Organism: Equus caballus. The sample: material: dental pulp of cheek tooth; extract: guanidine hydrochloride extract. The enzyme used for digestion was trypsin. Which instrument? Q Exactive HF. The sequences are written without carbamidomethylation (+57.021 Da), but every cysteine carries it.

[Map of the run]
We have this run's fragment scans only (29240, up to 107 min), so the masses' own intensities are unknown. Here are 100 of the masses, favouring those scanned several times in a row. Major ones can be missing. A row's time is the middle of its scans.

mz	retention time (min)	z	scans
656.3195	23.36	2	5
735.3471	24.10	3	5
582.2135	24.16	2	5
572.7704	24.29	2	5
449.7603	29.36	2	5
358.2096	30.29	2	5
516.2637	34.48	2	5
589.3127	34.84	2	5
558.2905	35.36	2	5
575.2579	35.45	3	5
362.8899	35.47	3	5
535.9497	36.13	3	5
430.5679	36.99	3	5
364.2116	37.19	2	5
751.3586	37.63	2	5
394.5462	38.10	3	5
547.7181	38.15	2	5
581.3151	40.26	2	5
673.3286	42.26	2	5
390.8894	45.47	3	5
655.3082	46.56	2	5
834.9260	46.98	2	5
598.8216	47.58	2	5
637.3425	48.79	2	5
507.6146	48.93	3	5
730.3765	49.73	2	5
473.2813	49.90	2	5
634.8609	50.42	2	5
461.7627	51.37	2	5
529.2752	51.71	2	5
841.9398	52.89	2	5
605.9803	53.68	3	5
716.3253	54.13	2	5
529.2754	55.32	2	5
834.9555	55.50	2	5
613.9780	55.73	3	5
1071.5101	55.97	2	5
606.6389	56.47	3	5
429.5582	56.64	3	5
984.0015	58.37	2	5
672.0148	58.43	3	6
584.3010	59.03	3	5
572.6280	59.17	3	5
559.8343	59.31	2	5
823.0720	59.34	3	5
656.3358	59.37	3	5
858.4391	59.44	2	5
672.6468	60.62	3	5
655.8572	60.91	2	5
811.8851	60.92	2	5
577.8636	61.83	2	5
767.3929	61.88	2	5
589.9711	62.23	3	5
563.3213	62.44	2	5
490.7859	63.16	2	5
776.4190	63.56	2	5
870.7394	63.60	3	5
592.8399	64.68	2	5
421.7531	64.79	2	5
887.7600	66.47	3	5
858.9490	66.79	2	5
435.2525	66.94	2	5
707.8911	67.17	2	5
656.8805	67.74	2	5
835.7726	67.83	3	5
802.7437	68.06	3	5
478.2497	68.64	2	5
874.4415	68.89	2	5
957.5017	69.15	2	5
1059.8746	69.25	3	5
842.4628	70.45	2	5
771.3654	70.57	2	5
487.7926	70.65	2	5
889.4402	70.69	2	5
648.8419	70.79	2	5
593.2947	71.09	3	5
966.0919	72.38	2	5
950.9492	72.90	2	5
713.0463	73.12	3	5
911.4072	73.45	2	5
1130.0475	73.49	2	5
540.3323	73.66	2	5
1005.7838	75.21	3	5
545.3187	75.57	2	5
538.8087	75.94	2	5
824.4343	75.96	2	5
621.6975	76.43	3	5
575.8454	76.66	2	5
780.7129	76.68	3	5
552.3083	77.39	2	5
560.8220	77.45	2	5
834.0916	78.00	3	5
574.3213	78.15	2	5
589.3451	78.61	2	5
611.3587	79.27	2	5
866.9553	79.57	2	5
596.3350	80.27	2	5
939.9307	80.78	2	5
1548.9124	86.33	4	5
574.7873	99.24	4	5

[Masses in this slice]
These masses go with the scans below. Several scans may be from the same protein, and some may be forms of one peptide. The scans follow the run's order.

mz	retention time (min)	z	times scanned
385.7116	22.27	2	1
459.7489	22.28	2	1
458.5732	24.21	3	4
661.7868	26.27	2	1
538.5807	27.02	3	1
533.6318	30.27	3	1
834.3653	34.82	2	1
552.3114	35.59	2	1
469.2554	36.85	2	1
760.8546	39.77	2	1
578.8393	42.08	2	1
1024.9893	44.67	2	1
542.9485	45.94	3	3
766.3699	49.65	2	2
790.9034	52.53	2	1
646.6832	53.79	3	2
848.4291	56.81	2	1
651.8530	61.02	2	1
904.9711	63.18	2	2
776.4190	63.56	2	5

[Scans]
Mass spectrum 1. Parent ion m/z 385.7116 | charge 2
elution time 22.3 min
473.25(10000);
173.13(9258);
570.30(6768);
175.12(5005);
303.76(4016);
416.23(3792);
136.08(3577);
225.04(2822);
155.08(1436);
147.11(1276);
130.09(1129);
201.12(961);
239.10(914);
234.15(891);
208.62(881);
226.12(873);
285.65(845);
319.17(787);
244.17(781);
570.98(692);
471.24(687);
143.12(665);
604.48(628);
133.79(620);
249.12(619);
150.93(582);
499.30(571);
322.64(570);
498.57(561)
Peptide call: SLPGPSGR
Conf.: high, 98%
Other possibilities: -
Assigned peaks: {"175.12": "y1", "319.17": "y3", "416.23": "y4", "208.62": "y4++", "473.25": "y5", "570.30": "y6", "285.65": "y6++", "201.12": "b2", "173.13": "a2", "155.08": "internal-PG"}

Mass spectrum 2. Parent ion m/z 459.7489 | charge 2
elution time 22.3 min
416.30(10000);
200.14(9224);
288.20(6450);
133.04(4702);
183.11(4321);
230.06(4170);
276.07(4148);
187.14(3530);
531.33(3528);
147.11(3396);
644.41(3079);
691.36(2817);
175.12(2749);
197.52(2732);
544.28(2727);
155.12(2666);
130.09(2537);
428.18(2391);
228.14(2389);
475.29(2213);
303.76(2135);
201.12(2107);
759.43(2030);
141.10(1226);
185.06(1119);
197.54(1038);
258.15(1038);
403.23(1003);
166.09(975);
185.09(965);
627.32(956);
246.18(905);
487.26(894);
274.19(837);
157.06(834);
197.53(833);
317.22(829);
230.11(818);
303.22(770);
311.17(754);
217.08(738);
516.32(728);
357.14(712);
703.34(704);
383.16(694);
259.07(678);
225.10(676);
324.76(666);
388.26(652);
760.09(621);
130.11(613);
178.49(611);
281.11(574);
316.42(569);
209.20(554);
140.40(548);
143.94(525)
Peptide call: NLSESAAVK
Conf.: high, 99%
Other possibilities: -
Assigned peaks: {"147.11": "y1", "246.18": "y2", "317.22": "y3", "388.26": "y4", "475.29": "y5", "691.36": "y7", "228.14": "b2", "130.09": "y1-NH3", "200.14": "a2", "230.11": "internal-SAA"}

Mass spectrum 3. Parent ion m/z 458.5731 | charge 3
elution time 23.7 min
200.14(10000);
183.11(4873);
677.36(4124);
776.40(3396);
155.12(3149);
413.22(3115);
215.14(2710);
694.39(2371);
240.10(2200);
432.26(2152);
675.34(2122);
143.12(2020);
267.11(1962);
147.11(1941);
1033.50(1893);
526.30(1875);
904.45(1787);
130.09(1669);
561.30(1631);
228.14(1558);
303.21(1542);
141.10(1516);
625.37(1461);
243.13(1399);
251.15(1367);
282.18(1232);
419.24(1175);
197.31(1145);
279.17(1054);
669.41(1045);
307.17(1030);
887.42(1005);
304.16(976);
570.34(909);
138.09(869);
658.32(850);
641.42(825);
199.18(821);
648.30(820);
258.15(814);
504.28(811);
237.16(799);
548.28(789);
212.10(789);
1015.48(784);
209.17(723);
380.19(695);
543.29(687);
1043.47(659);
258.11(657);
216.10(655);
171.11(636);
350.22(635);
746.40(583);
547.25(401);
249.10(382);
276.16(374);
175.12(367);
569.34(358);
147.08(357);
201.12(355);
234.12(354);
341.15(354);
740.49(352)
Peptide call: NLIEQTNEERK
Conf.: high, 99%
Other possibilities: -
Assigned peaks: {"147.11": "y1", "303.21": "y2", "432.26": "y3", "561.30": "y4", "675.34": "y5", "776.40": "y6", "904.45": "y7", "1033.50": "y8", "228.14": "b2", "130.09": "y1-NH3", "543.29": "y4-H2O", "658.32": "y5-NH3", "1015.48": "y8-H2O", "200.14": "a2"}

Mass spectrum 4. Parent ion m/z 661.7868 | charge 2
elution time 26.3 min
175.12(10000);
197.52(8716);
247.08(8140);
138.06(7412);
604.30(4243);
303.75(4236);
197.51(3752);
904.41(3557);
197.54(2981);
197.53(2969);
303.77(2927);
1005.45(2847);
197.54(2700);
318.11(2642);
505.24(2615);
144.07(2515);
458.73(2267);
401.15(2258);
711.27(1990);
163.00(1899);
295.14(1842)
Peptide call: MDATANDVTNDR
Conf.: high, 99%
Other possibilities: -
Assigned peaks: {"175.12": "y1", "505.24": "y4", "604.30": "y5", "904.41": "y8", "1005.45": "y9", "247.08": "b2", "318.11": "b3", "401.15": "b4-H2O"}

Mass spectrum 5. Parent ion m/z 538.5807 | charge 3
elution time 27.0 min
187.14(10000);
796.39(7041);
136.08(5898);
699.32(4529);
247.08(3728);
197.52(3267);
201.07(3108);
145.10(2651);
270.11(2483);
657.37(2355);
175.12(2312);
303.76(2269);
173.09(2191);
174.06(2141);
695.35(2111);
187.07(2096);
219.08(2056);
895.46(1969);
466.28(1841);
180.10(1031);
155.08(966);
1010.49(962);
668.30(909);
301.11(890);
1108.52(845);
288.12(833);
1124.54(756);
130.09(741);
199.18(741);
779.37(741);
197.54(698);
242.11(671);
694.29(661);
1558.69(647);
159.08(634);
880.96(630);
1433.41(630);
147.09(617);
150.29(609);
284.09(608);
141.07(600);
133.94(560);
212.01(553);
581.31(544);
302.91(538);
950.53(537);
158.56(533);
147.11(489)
Relative to scan 4, this peptide measures about 291.16 Da heavier. The peaks in common include scan 4's b2. Shifted by that mass: scan 4's y1 to 466.28 (y3 here), y4 to 796.39 (y6 here), y5 to 895.46 (y7 here).
Peptide call: MDATANDVTNDRYK
Conf.: high, 99%
Other possibilities: -
Assigned peaks: {"147.11": "y1", "466.28": "y3", "581.31": "y4", "695.35": "y5", "796.39": "y6", "895.46": "y7", "1010.49": "y8", "1124.54": "y9", "247.08": "b2", "130.09": "y1-NH3", "779.37": "y6-NH3", "219.08": "a2", "270.11": "internal-DAT-H2O", "288.12": "internal-DAT", "301.11": "internal-AND", "136.08": "immonium Y"}

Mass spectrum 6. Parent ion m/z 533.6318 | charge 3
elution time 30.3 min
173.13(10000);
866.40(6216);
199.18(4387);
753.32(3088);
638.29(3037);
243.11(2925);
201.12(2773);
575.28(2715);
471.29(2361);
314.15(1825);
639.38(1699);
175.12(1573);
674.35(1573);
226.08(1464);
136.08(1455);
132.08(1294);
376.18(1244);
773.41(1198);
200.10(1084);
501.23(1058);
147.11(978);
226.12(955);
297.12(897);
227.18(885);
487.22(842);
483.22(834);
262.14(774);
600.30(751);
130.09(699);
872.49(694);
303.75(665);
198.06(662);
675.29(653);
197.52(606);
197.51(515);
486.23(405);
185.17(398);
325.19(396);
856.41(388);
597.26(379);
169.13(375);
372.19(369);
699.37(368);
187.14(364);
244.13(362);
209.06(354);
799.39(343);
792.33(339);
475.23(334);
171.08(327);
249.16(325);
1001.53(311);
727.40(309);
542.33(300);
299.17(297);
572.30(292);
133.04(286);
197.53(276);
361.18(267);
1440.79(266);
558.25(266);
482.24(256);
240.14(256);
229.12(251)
Peptide call: IIAGDKEVVVAQNDK
Conf.: high, 99%
Other possibilities: -
Assigned peaks: {"147.11": "y1", "262.14": "y2", "376.18": "y3", "575.28": "y5", "674.35": "y6", "773.41": "y7", "872.49": "y8", "1001.53": "y9", "227.18": "b2", "727.40": "b7", "130.09": "y1-NH3", "244.13": "y2-H2O", "486.23": "y4-H2O", "487.22": "y4-NH3", "558.25": "y5-NH3", "199.18": "a2", "299.17": "internal-VAQ", "314.15": "internal-AQN", "372.19": "internal-AGDK"}
Probable co-eluting peptide: TVIDYNGER (2+), giving y1 175.12, b2 201.12, y3 361.18, y4 475.23, y5 638.29, y6 753.32, y7 866.40

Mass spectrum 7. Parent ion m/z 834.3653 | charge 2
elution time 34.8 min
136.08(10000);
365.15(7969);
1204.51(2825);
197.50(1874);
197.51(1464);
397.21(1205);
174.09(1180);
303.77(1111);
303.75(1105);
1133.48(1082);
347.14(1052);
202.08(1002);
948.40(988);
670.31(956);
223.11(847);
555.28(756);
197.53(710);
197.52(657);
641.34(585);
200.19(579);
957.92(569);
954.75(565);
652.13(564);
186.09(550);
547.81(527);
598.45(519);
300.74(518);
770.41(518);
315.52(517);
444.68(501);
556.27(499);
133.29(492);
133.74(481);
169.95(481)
Peptide call: NSYVAGQYDDSASYK
Conf.: high, 99%
Other possibilities: -
Assigned peaks: {"397.21": "y3", "555.28": "y5", "670.31": "y6", "948.40": "y8", "1133.48": "y10", "1204.51": "y11", "202.08": "b2", "365.15": "b3", "347.14": "b3-H2O", "174.09": "a2", "186.09": "internal-GQ", "136.08": "immonium Y"}

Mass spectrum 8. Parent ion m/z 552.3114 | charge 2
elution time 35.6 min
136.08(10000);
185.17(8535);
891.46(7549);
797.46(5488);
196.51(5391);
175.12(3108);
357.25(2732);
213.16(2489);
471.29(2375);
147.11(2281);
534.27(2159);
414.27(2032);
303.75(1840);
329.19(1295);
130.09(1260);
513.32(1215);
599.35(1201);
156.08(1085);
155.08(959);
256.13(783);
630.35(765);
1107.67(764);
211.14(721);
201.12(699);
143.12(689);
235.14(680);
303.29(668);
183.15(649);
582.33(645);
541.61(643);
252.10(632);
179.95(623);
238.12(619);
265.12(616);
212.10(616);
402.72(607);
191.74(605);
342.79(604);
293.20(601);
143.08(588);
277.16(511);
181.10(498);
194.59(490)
Peptide call: LVYEQGGPLK
Conf.: high, 99%
Other possibilities: -
Assigned peaks: {"147.11": "y1", "357.25": "y3", "414.27": "y4", "471.29": "y5", "599.35": "y6", "891.46": "y8", "213.16": "b2", "130.09": "y1-NH3", "582.33": "y6-NH3", "185.17": "a2", "155.08": "internal-GP", "183.15": "internal-PL-CO", "211.14": "internal-PL", "212.10": "internal-GGP", "136.08": "immonium Y"}

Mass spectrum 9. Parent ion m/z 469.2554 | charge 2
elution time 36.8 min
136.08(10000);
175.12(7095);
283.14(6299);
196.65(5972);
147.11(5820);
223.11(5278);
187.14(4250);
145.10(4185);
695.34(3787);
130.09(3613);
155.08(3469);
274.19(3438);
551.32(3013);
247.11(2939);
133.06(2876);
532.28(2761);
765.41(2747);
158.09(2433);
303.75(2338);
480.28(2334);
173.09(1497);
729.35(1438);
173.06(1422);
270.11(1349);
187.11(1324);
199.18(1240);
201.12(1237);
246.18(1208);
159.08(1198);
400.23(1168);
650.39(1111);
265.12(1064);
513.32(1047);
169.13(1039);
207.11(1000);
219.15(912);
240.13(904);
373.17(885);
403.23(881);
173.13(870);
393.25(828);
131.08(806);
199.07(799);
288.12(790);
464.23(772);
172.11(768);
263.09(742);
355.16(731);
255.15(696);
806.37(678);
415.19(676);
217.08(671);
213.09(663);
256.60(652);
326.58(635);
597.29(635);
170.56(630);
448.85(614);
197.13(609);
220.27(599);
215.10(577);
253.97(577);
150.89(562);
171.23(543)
Peptide call: ATDVASFVK
Conf.: high, 99%
Other possibilities: -
Assigned peaks: {"147.11": "y1", "246.18": "y2", "393.25": "y3", "480.28": "y4", "551.32": "y5", "650.39": "y6", "765.41": "y7", "173.09": "b2", "288.12": "b3", "130.09": "y1-NH3", "155.08": "b2-H2O", "270.11": "b3-H2O", "145.10": "a2", "373.17": "internal-DVAS"}

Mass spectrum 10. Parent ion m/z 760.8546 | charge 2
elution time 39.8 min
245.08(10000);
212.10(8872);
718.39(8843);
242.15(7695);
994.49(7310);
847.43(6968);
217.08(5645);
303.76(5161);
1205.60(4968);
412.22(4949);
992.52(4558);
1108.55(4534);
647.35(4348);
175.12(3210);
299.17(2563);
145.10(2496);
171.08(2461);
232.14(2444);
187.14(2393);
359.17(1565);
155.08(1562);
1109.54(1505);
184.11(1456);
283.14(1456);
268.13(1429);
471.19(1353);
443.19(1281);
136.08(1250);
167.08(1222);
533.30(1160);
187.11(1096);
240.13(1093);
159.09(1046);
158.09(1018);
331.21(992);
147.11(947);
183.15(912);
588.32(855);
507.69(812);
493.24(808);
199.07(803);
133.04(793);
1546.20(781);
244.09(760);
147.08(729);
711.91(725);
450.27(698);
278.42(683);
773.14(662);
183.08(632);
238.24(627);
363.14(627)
Peptide call: DEAPNFEANTTVGR
Conf.: high, 99%
Other possibilities: -
Assigned peaks: {"175.12": "y1", "232.14": "y2", "331.21": "y3", "533.30": "y5", "647.35": "y6", "718.39": "y7", "847.43": "y8", "994.49": "y9", "1108.55": "y10", "1205.60": "y11", "245.08": "b2", "158.09": "y1-NH3", "217.08": "a2", "184.11": "internal-PN-CO", "212.10": "internal-PN", "283.14": "internal-APN", "359.17": "internal-PNF"}

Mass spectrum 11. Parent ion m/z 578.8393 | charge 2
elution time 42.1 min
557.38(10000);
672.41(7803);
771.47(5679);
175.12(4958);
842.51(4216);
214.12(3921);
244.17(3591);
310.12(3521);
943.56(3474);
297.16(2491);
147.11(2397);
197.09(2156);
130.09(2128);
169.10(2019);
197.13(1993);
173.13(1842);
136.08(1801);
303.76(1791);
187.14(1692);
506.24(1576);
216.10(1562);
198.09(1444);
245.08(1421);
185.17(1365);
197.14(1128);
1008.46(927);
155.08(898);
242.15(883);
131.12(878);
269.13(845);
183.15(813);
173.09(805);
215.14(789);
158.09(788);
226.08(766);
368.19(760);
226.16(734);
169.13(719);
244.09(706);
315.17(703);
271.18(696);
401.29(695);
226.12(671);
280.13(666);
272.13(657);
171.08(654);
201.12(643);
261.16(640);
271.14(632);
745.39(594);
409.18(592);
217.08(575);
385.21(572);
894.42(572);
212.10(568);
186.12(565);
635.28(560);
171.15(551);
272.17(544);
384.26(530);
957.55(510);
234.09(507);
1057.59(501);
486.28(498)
Peptide call: VNTAVDGVIIR
Conf.: high, 99%
Other possibilities: -
Assigned peaks: {"175.12": "y1", "401.29": "y3", "557.38": "y5", "672.41": "y6", "771.47": "y7", "842.51": "y8", "943.56": "y9", "214.12": "b2", "315.17": "b3", "158.09": "y1-NH3", "271.18": "y2-NH3", "384.26": "y3-NH3", "197.09": "b2-NH3", "297.16": "b3-H2O", "368.19": "b4-H2O", "186.12": "a2", "155.08": "internal-TA-H2O", "173.09": "internal-TA", "198.09": "internal-NT-H2O", "216.10": "internal-NT", "272.13": "internal-VDG", "385.21": "internal-DGVI"}

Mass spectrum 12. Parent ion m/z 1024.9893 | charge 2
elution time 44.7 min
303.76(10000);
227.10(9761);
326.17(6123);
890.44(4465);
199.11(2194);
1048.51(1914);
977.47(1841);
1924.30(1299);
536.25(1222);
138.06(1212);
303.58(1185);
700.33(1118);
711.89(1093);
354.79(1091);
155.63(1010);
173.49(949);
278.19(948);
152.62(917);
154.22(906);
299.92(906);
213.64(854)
Peptide call: PEVVDTCSLASPASVCQTK
Conf.: fairly high, 90%
Other possibilities: -
Assigned peaks: {"536.25": "y4", "890.44": "y8", "977.47": "y9", "1048.51": "y10", "227.10": "b2", "326.17": "b3", "199.11": "a2"}

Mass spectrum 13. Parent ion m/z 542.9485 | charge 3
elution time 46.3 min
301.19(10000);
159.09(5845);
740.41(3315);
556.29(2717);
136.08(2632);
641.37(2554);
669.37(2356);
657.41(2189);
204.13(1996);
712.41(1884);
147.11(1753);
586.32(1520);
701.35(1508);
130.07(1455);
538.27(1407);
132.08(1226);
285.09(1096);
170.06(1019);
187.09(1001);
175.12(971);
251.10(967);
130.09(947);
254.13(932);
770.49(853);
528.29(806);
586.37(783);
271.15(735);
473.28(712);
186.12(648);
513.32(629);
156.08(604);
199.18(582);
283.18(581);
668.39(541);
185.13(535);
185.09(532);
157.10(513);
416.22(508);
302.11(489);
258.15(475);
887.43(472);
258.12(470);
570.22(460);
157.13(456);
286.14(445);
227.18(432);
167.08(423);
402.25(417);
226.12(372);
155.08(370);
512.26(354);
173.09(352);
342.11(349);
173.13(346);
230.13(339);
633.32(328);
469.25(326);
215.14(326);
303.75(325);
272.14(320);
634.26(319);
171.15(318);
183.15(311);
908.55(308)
Peptide call: NRPTSIAWDGLDPGK
Conf.: high, 99%
Other possibilities: -
Assigned peaks: {"147.11": "y1", "204.13": "y2", "301.19": "y3", "416.22": "y4", "586.32": "y6", "701.35": "y7", "887.43": "y8", "271.15": "b2", "469.25": "b4", "556.29": "b5", "669.37": "b6", "740.41": "b7", "130.09": "y1-NH3", "186.12": "y2-H2O", "283.18": "y3-H2O", "254.13": "b2-NH3", "538.27": "b5-H2O", "512.26": "b9-H2O++", "528.29": "a5", "641.37": "a6", "712.41": "a7", "155.08": "internal-PG", "157.13": "internal-IA-CO", "185.13": "internal-IA", "230.13": "internal-AW-CO", "258.12": "internal-AW", "286.14": "internal-PTS", "302.11": "internal-WD", "159.09": "immonium W"}

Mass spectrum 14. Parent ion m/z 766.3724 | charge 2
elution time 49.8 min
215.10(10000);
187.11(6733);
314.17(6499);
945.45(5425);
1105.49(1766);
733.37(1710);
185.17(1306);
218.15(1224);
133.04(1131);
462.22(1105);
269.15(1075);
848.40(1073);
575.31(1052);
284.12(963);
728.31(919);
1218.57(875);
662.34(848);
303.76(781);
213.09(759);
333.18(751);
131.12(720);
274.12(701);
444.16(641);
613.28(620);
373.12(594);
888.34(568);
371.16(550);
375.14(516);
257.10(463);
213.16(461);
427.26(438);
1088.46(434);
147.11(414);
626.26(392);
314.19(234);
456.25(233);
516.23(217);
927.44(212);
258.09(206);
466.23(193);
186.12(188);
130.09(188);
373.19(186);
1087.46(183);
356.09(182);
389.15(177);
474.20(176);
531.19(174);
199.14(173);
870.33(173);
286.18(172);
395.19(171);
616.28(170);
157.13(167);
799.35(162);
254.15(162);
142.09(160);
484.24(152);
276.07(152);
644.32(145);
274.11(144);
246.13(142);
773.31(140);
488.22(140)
Peptide call: DVVICPDASLEDAK
Conf.: high, 99%
Other possibilities: -
Assigned peaks: {"147.11": "y1", "218.15": "y2", "333.18": "y3", "462.22": "y4", "575.31": "y5", "662.34": "y6", "733.37": "y7", "848.40": "y8", "945.45": "y9", "1105.49": "y10", "1218.57": "y11", "215.10": "b2", "314.17": "b3", "427.26": "b4", "130.09": "y1-NH3", "644.32": "y6-H2O", "927.44": "y9-H2O", "1088.46": "y10-NH3", "187.11": "a2", "286.18": "a3", "185.17": "internal-VI-CO", "199.14": "internal-VV", "213.09": "internal-PD", "213.16": "internal-VI", "246.13": "internal-IC-CO", "258.09": "internal-CP", "274.11": "internal-DAS", "274.12": "internal-IC", "284.12": "internal-PDA", "371.16": "internal-PDAS", "373.12": "internal-CPD", "373.19": "internal-VIC", "444.16": "internal-CPDA", "484.24": "internal-PDASL", "613.28": "internal-PDASLE", "133.04": "immonium C(cam)"}

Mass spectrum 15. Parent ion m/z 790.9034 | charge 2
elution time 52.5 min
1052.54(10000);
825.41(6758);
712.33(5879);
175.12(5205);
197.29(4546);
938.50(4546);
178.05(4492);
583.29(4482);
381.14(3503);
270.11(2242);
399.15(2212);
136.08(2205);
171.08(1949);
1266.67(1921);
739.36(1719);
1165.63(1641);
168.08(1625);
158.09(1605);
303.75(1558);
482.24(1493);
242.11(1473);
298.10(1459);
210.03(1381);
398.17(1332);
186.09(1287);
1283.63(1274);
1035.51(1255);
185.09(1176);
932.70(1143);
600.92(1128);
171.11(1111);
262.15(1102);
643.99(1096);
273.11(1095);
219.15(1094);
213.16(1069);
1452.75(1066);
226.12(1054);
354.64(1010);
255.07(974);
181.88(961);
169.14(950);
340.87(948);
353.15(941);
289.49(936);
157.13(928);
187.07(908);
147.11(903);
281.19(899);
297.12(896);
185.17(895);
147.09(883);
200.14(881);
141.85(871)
Peptide call: QGETLNLLETGYSR
Conf.: high, 99%
Other possibilities: -
Assigned peaks: {"175.12": "y1", "262.15": "y2", "482.24": "y4", "583.29": "y5", "712.33": "y6", "825.41": "y7", "938.50": "y8", "1052.54": "y9", "1165.63": "y10", "1266.67": "y11", "1452.75": "y13", "186.09": "b2", "1035.51": "y9-NH3", "168.08": "b2-H2O", "297.12": "b3-H2O", "298.10": "b3-NH3", "398.17": "b4-H2O", "399.15": "b4-NH3", "739.36": "b7-NH3", "158.09": "a2", "187.07": "internal-GE", "136.08": "immonium Y"}

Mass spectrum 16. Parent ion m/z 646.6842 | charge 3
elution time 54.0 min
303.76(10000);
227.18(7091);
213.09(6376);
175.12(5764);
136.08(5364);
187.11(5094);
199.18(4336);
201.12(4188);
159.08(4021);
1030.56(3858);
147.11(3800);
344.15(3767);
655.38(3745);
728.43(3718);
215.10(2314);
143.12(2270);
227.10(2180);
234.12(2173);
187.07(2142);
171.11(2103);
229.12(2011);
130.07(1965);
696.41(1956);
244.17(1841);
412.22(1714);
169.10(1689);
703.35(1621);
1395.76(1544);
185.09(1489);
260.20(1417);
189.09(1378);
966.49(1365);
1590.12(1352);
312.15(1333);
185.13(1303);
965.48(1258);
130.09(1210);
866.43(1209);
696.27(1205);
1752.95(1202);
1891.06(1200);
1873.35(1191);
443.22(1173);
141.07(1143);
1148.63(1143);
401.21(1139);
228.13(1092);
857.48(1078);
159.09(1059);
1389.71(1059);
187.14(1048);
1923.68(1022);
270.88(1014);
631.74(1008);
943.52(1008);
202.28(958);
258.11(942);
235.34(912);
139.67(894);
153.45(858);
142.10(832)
Peptide call: VDIDVPDVNIEGPDAKLK selected as M+1
Conf.: fairly high, 90%
Other possibilities: -
Assigned peaks: {"147.11": "y1", "260.20": "y2", "728.43": "y7", "857.48": "y8", "1395.76": "y13", "215.10": "b2", "443.22": "b4", "130.09": "y1-NH3", "187.11": "a2"}

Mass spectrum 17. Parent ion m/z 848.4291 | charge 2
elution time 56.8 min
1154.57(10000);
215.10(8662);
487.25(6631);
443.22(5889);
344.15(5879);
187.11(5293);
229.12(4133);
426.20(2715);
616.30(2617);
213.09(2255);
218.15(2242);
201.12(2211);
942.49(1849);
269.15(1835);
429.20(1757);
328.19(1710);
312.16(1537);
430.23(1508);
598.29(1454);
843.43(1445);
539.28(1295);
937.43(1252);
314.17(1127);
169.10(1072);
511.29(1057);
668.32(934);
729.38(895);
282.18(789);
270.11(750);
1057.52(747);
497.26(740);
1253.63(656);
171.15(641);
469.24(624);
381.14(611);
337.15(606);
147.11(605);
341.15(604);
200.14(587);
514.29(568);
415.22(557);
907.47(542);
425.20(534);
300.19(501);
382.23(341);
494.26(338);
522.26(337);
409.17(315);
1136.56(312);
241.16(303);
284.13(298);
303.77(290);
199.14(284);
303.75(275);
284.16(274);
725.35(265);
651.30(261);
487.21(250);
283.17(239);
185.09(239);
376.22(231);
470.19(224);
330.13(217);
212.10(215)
Peptide call: VDIDVPDVNIEGPDAK
Conf.: high, 99%
Other possibilities: -
Assigned peaks: {"147.11": "y1", "218.15": "y2", "430.23": "y4", "487.25": "y5", "616.30": "y6", "729.38": "y7", "843.43": "y8", "942.49": "y9", "1057.52": "y10", "1154.57": "y11", "1253.63": "y12", "215.10": "b2", "328.19": "b3", "443.22": "b4", "200.14": "y2-H2O", "201.12": "y2-NH3", "469.24": "y5-H2O", "598.29": "y6-H2O", "1136.56": "y11-H2O", "425.20": "b4-H2O", "187.11": "a2", "300.19": "a3", "415.22": "a4", "185.09": "internal-PD-CO", "213.09": "internal-PD", "229.12": "internal-DI", "270.11": "internal-GPD", "284.13": "internal-EGP", "312.16": "internal-DVP", "341.15": "internal-GPDA", "344.15": "internal-DID", "426.20": "internal-PDVN", "539.28": "internal-PDVNI", "668.32": "internal-PDVNIE"}

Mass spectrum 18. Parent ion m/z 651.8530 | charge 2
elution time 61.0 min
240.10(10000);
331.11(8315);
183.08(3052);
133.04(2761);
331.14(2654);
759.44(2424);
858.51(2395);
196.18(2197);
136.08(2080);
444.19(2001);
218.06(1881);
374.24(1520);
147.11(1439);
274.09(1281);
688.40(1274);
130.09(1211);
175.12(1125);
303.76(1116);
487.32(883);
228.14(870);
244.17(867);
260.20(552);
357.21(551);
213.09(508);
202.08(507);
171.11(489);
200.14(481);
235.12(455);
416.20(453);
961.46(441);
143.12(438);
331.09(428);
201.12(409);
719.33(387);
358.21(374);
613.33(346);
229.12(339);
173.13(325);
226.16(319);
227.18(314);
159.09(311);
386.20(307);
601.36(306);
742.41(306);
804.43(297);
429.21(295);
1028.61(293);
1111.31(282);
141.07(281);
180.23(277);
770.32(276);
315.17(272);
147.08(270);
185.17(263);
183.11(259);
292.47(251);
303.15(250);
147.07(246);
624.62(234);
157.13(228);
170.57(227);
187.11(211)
Peptide call: CGLKEMLPNLK
Conf.: medium, 65%
Other possibilities: CGLKEMPLNLK (very low, 5%)
The peaks leave doubt about the order of one residue pair.
Assigned peaks, assuming the first: {"147.11": "y1", "260.20": "y2", "374.24": "y3", "358.21": "y6++", "218.06": "b2", "331.14": "b3", "719.33": "b6", "130.09": "y1-NH3", "357.21": "y3-NH3", "133.04": "a1", "303.15": "a3"}

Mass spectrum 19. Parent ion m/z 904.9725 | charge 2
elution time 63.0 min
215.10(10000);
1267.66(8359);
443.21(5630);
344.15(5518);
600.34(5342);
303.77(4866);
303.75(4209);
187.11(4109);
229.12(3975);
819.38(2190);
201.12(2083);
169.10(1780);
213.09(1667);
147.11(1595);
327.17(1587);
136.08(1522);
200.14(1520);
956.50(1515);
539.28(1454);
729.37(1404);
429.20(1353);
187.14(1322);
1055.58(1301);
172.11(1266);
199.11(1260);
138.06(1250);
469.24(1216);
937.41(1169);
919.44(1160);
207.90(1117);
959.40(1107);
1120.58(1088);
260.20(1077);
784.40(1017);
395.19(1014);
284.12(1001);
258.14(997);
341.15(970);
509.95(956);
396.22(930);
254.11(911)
Relative to scan 17, the neutral mass is about 113.09 Da heavier. Shared peaks include scan 17's b2 and b4. Moved by the same mass: scan 17's y1 to 260.20 (y2 here), y5 to 600.34 (y6 here), y6 to 729.37 (y7 here), y9 to 1055.58 (y10 here), y11 to 1267.66 (y12 here).
Peptide call: VDIDVPDVNIEGPDAKL
Conf.: high, 99%
Other possibilities: -
Assigned peaks: {"260.20": "y2", "600.34": "y6", "729.37": "y7", "1055.58": "y10", "1267.66": "y12", "215.10": "b2", "443.21": "b4", "187.11": "a2", "200.14": "internal-AK", "201.12": "internal-DI-CO", "213.09": "internal-PD", "229.12": "internal-DI", "284.12": "internal-EGP", "341.15": "internal-GPDA", "344.15": "internal-DID", "539.28": "internal-PDVNI"}

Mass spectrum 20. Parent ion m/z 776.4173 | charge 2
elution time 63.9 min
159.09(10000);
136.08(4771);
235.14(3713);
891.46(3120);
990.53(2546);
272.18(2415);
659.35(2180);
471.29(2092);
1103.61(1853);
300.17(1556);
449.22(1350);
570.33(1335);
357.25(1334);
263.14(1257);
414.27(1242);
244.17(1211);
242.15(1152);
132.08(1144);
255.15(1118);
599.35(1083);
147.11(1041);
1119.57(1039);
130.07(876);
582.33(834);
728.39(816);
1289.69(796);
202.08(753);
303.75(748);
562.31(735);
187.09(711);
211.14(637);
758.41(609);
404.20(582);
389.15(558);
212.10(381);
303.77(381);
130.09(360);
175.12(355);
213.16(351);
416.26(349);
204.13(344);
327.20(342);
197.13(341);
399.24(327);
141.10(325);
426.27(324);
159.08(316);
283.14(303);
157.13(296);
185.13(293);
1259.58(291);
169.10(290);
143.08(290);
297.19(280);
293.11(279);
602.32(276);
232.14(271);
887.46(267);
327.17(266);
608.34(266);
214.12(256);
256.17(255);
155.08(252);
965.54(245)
Compared with scan 8, the neutral mass is about 448.21 Da heavier. Recurring here: scan 8's y1, y3, y4, y5, y6 and y8.
Peptide call: YVWLVYEQGGPLK
Conf.: high, 99%
Other possibilities: -
Assigned peaks: {"147.11": "y1", "357.25": "y3", "414.27": "y4", "471.29": "y5", "599.35": "y6", "728.39": "y7", "891.46": "y8", "990.53": "y9", "1103.61": "y10", "1289.69": "y11", "263.14": "b2", "449.22": "b3", "562.31": "b4", "130.09": "y1-NH3", "582.33": "y6-NH3", "235.14": "a2", "155.08": "internal-GP", "211.14": "internal-PL", "212.10": "internal-GGP", "213.16": "internal-LV", "272.18": "internal-WL-CO", "293.11": "internal-YE", "300.17": "internal-WL", "399.24": "internal-VWL", "136.08": "immonium Y", "159.09": "immonium W"}

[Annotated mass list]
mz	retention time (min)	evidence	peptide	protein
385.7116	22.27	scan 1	SLPGPSGR	COL4A1
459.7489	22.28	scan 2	NLSESAAVK	PARK7
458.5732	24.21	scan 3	NLIEQTNEERK	CLU
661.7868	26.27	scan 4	MDATANDVTNDR	PDIA4
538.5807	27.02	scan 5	MDATANDVTNDRYK	PDIA4
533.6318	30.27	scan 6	IIAGDKEVVVAQNDK	SEC31A
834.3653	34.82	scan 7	NSYVAGQYDDSASYK	G6PD
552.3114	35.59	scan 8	LVYEQGGPLK	PEBP1
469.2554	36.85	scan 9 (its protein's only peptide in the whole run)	ATDVASFVK	MAP2K6 (rests on one peptide)
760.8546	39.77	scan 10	DEAPNFEANTTVGR	PRDX6
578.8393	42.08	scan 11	VNTAVDGVIIR	ITIH1
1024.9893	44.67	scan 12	PEVVDTCSLASPASVCQTK	LTA4H
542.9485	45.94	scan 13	NRPTSIAWDGLDPGK	PEBP1
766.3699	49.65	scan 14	DVVICPDASLEDAK	PARK7
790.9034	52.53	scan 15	QGETLNLLETGYSR	ECM1
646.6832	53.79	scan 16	VDIDVPDVNIEGPDAKLK selected as M+1	AHNAK
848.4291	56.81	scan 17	VDIDVPDVNIEGPDAK	AHNAK
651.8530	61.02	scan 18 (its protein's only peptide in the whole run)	CGLKEMLPNLK (uncertain)	DIAPH3, if the peptide is right (rests on one peptide)
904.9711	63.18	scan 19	VDIDVPDVNIEGPDAKL	AHNAK
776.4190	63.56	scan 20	YVWLVYEQGGPLK	PEBP1

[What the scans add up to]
- Scans 2 and 14: 2 peptides of protein deglycase (PARK7, F6WPB4). These scans cover residues 68-81 and 100-108 of its 208 residues.
- Scans 4 and 5: 2 peptides of Protein disulfide-isomerase (PDIA4, F6WGL8). These scans cover residues 1186-1199 of its 1248 residues.
- Scans 8, 13 and 20: 3 peptides of Phosphatidylethanolamine-binding protein 1 (PEBP1, A0A9L0SR42). These scans cover residues 67-81 and 139-151 of its 206 residues.
- Scans 16, 17 and 19: 3 peptides of AHNAK nucleoprotein (AHNAK, A0A3Q2HJF2). These scans cover residues 3047-3064 of its 5885 residues.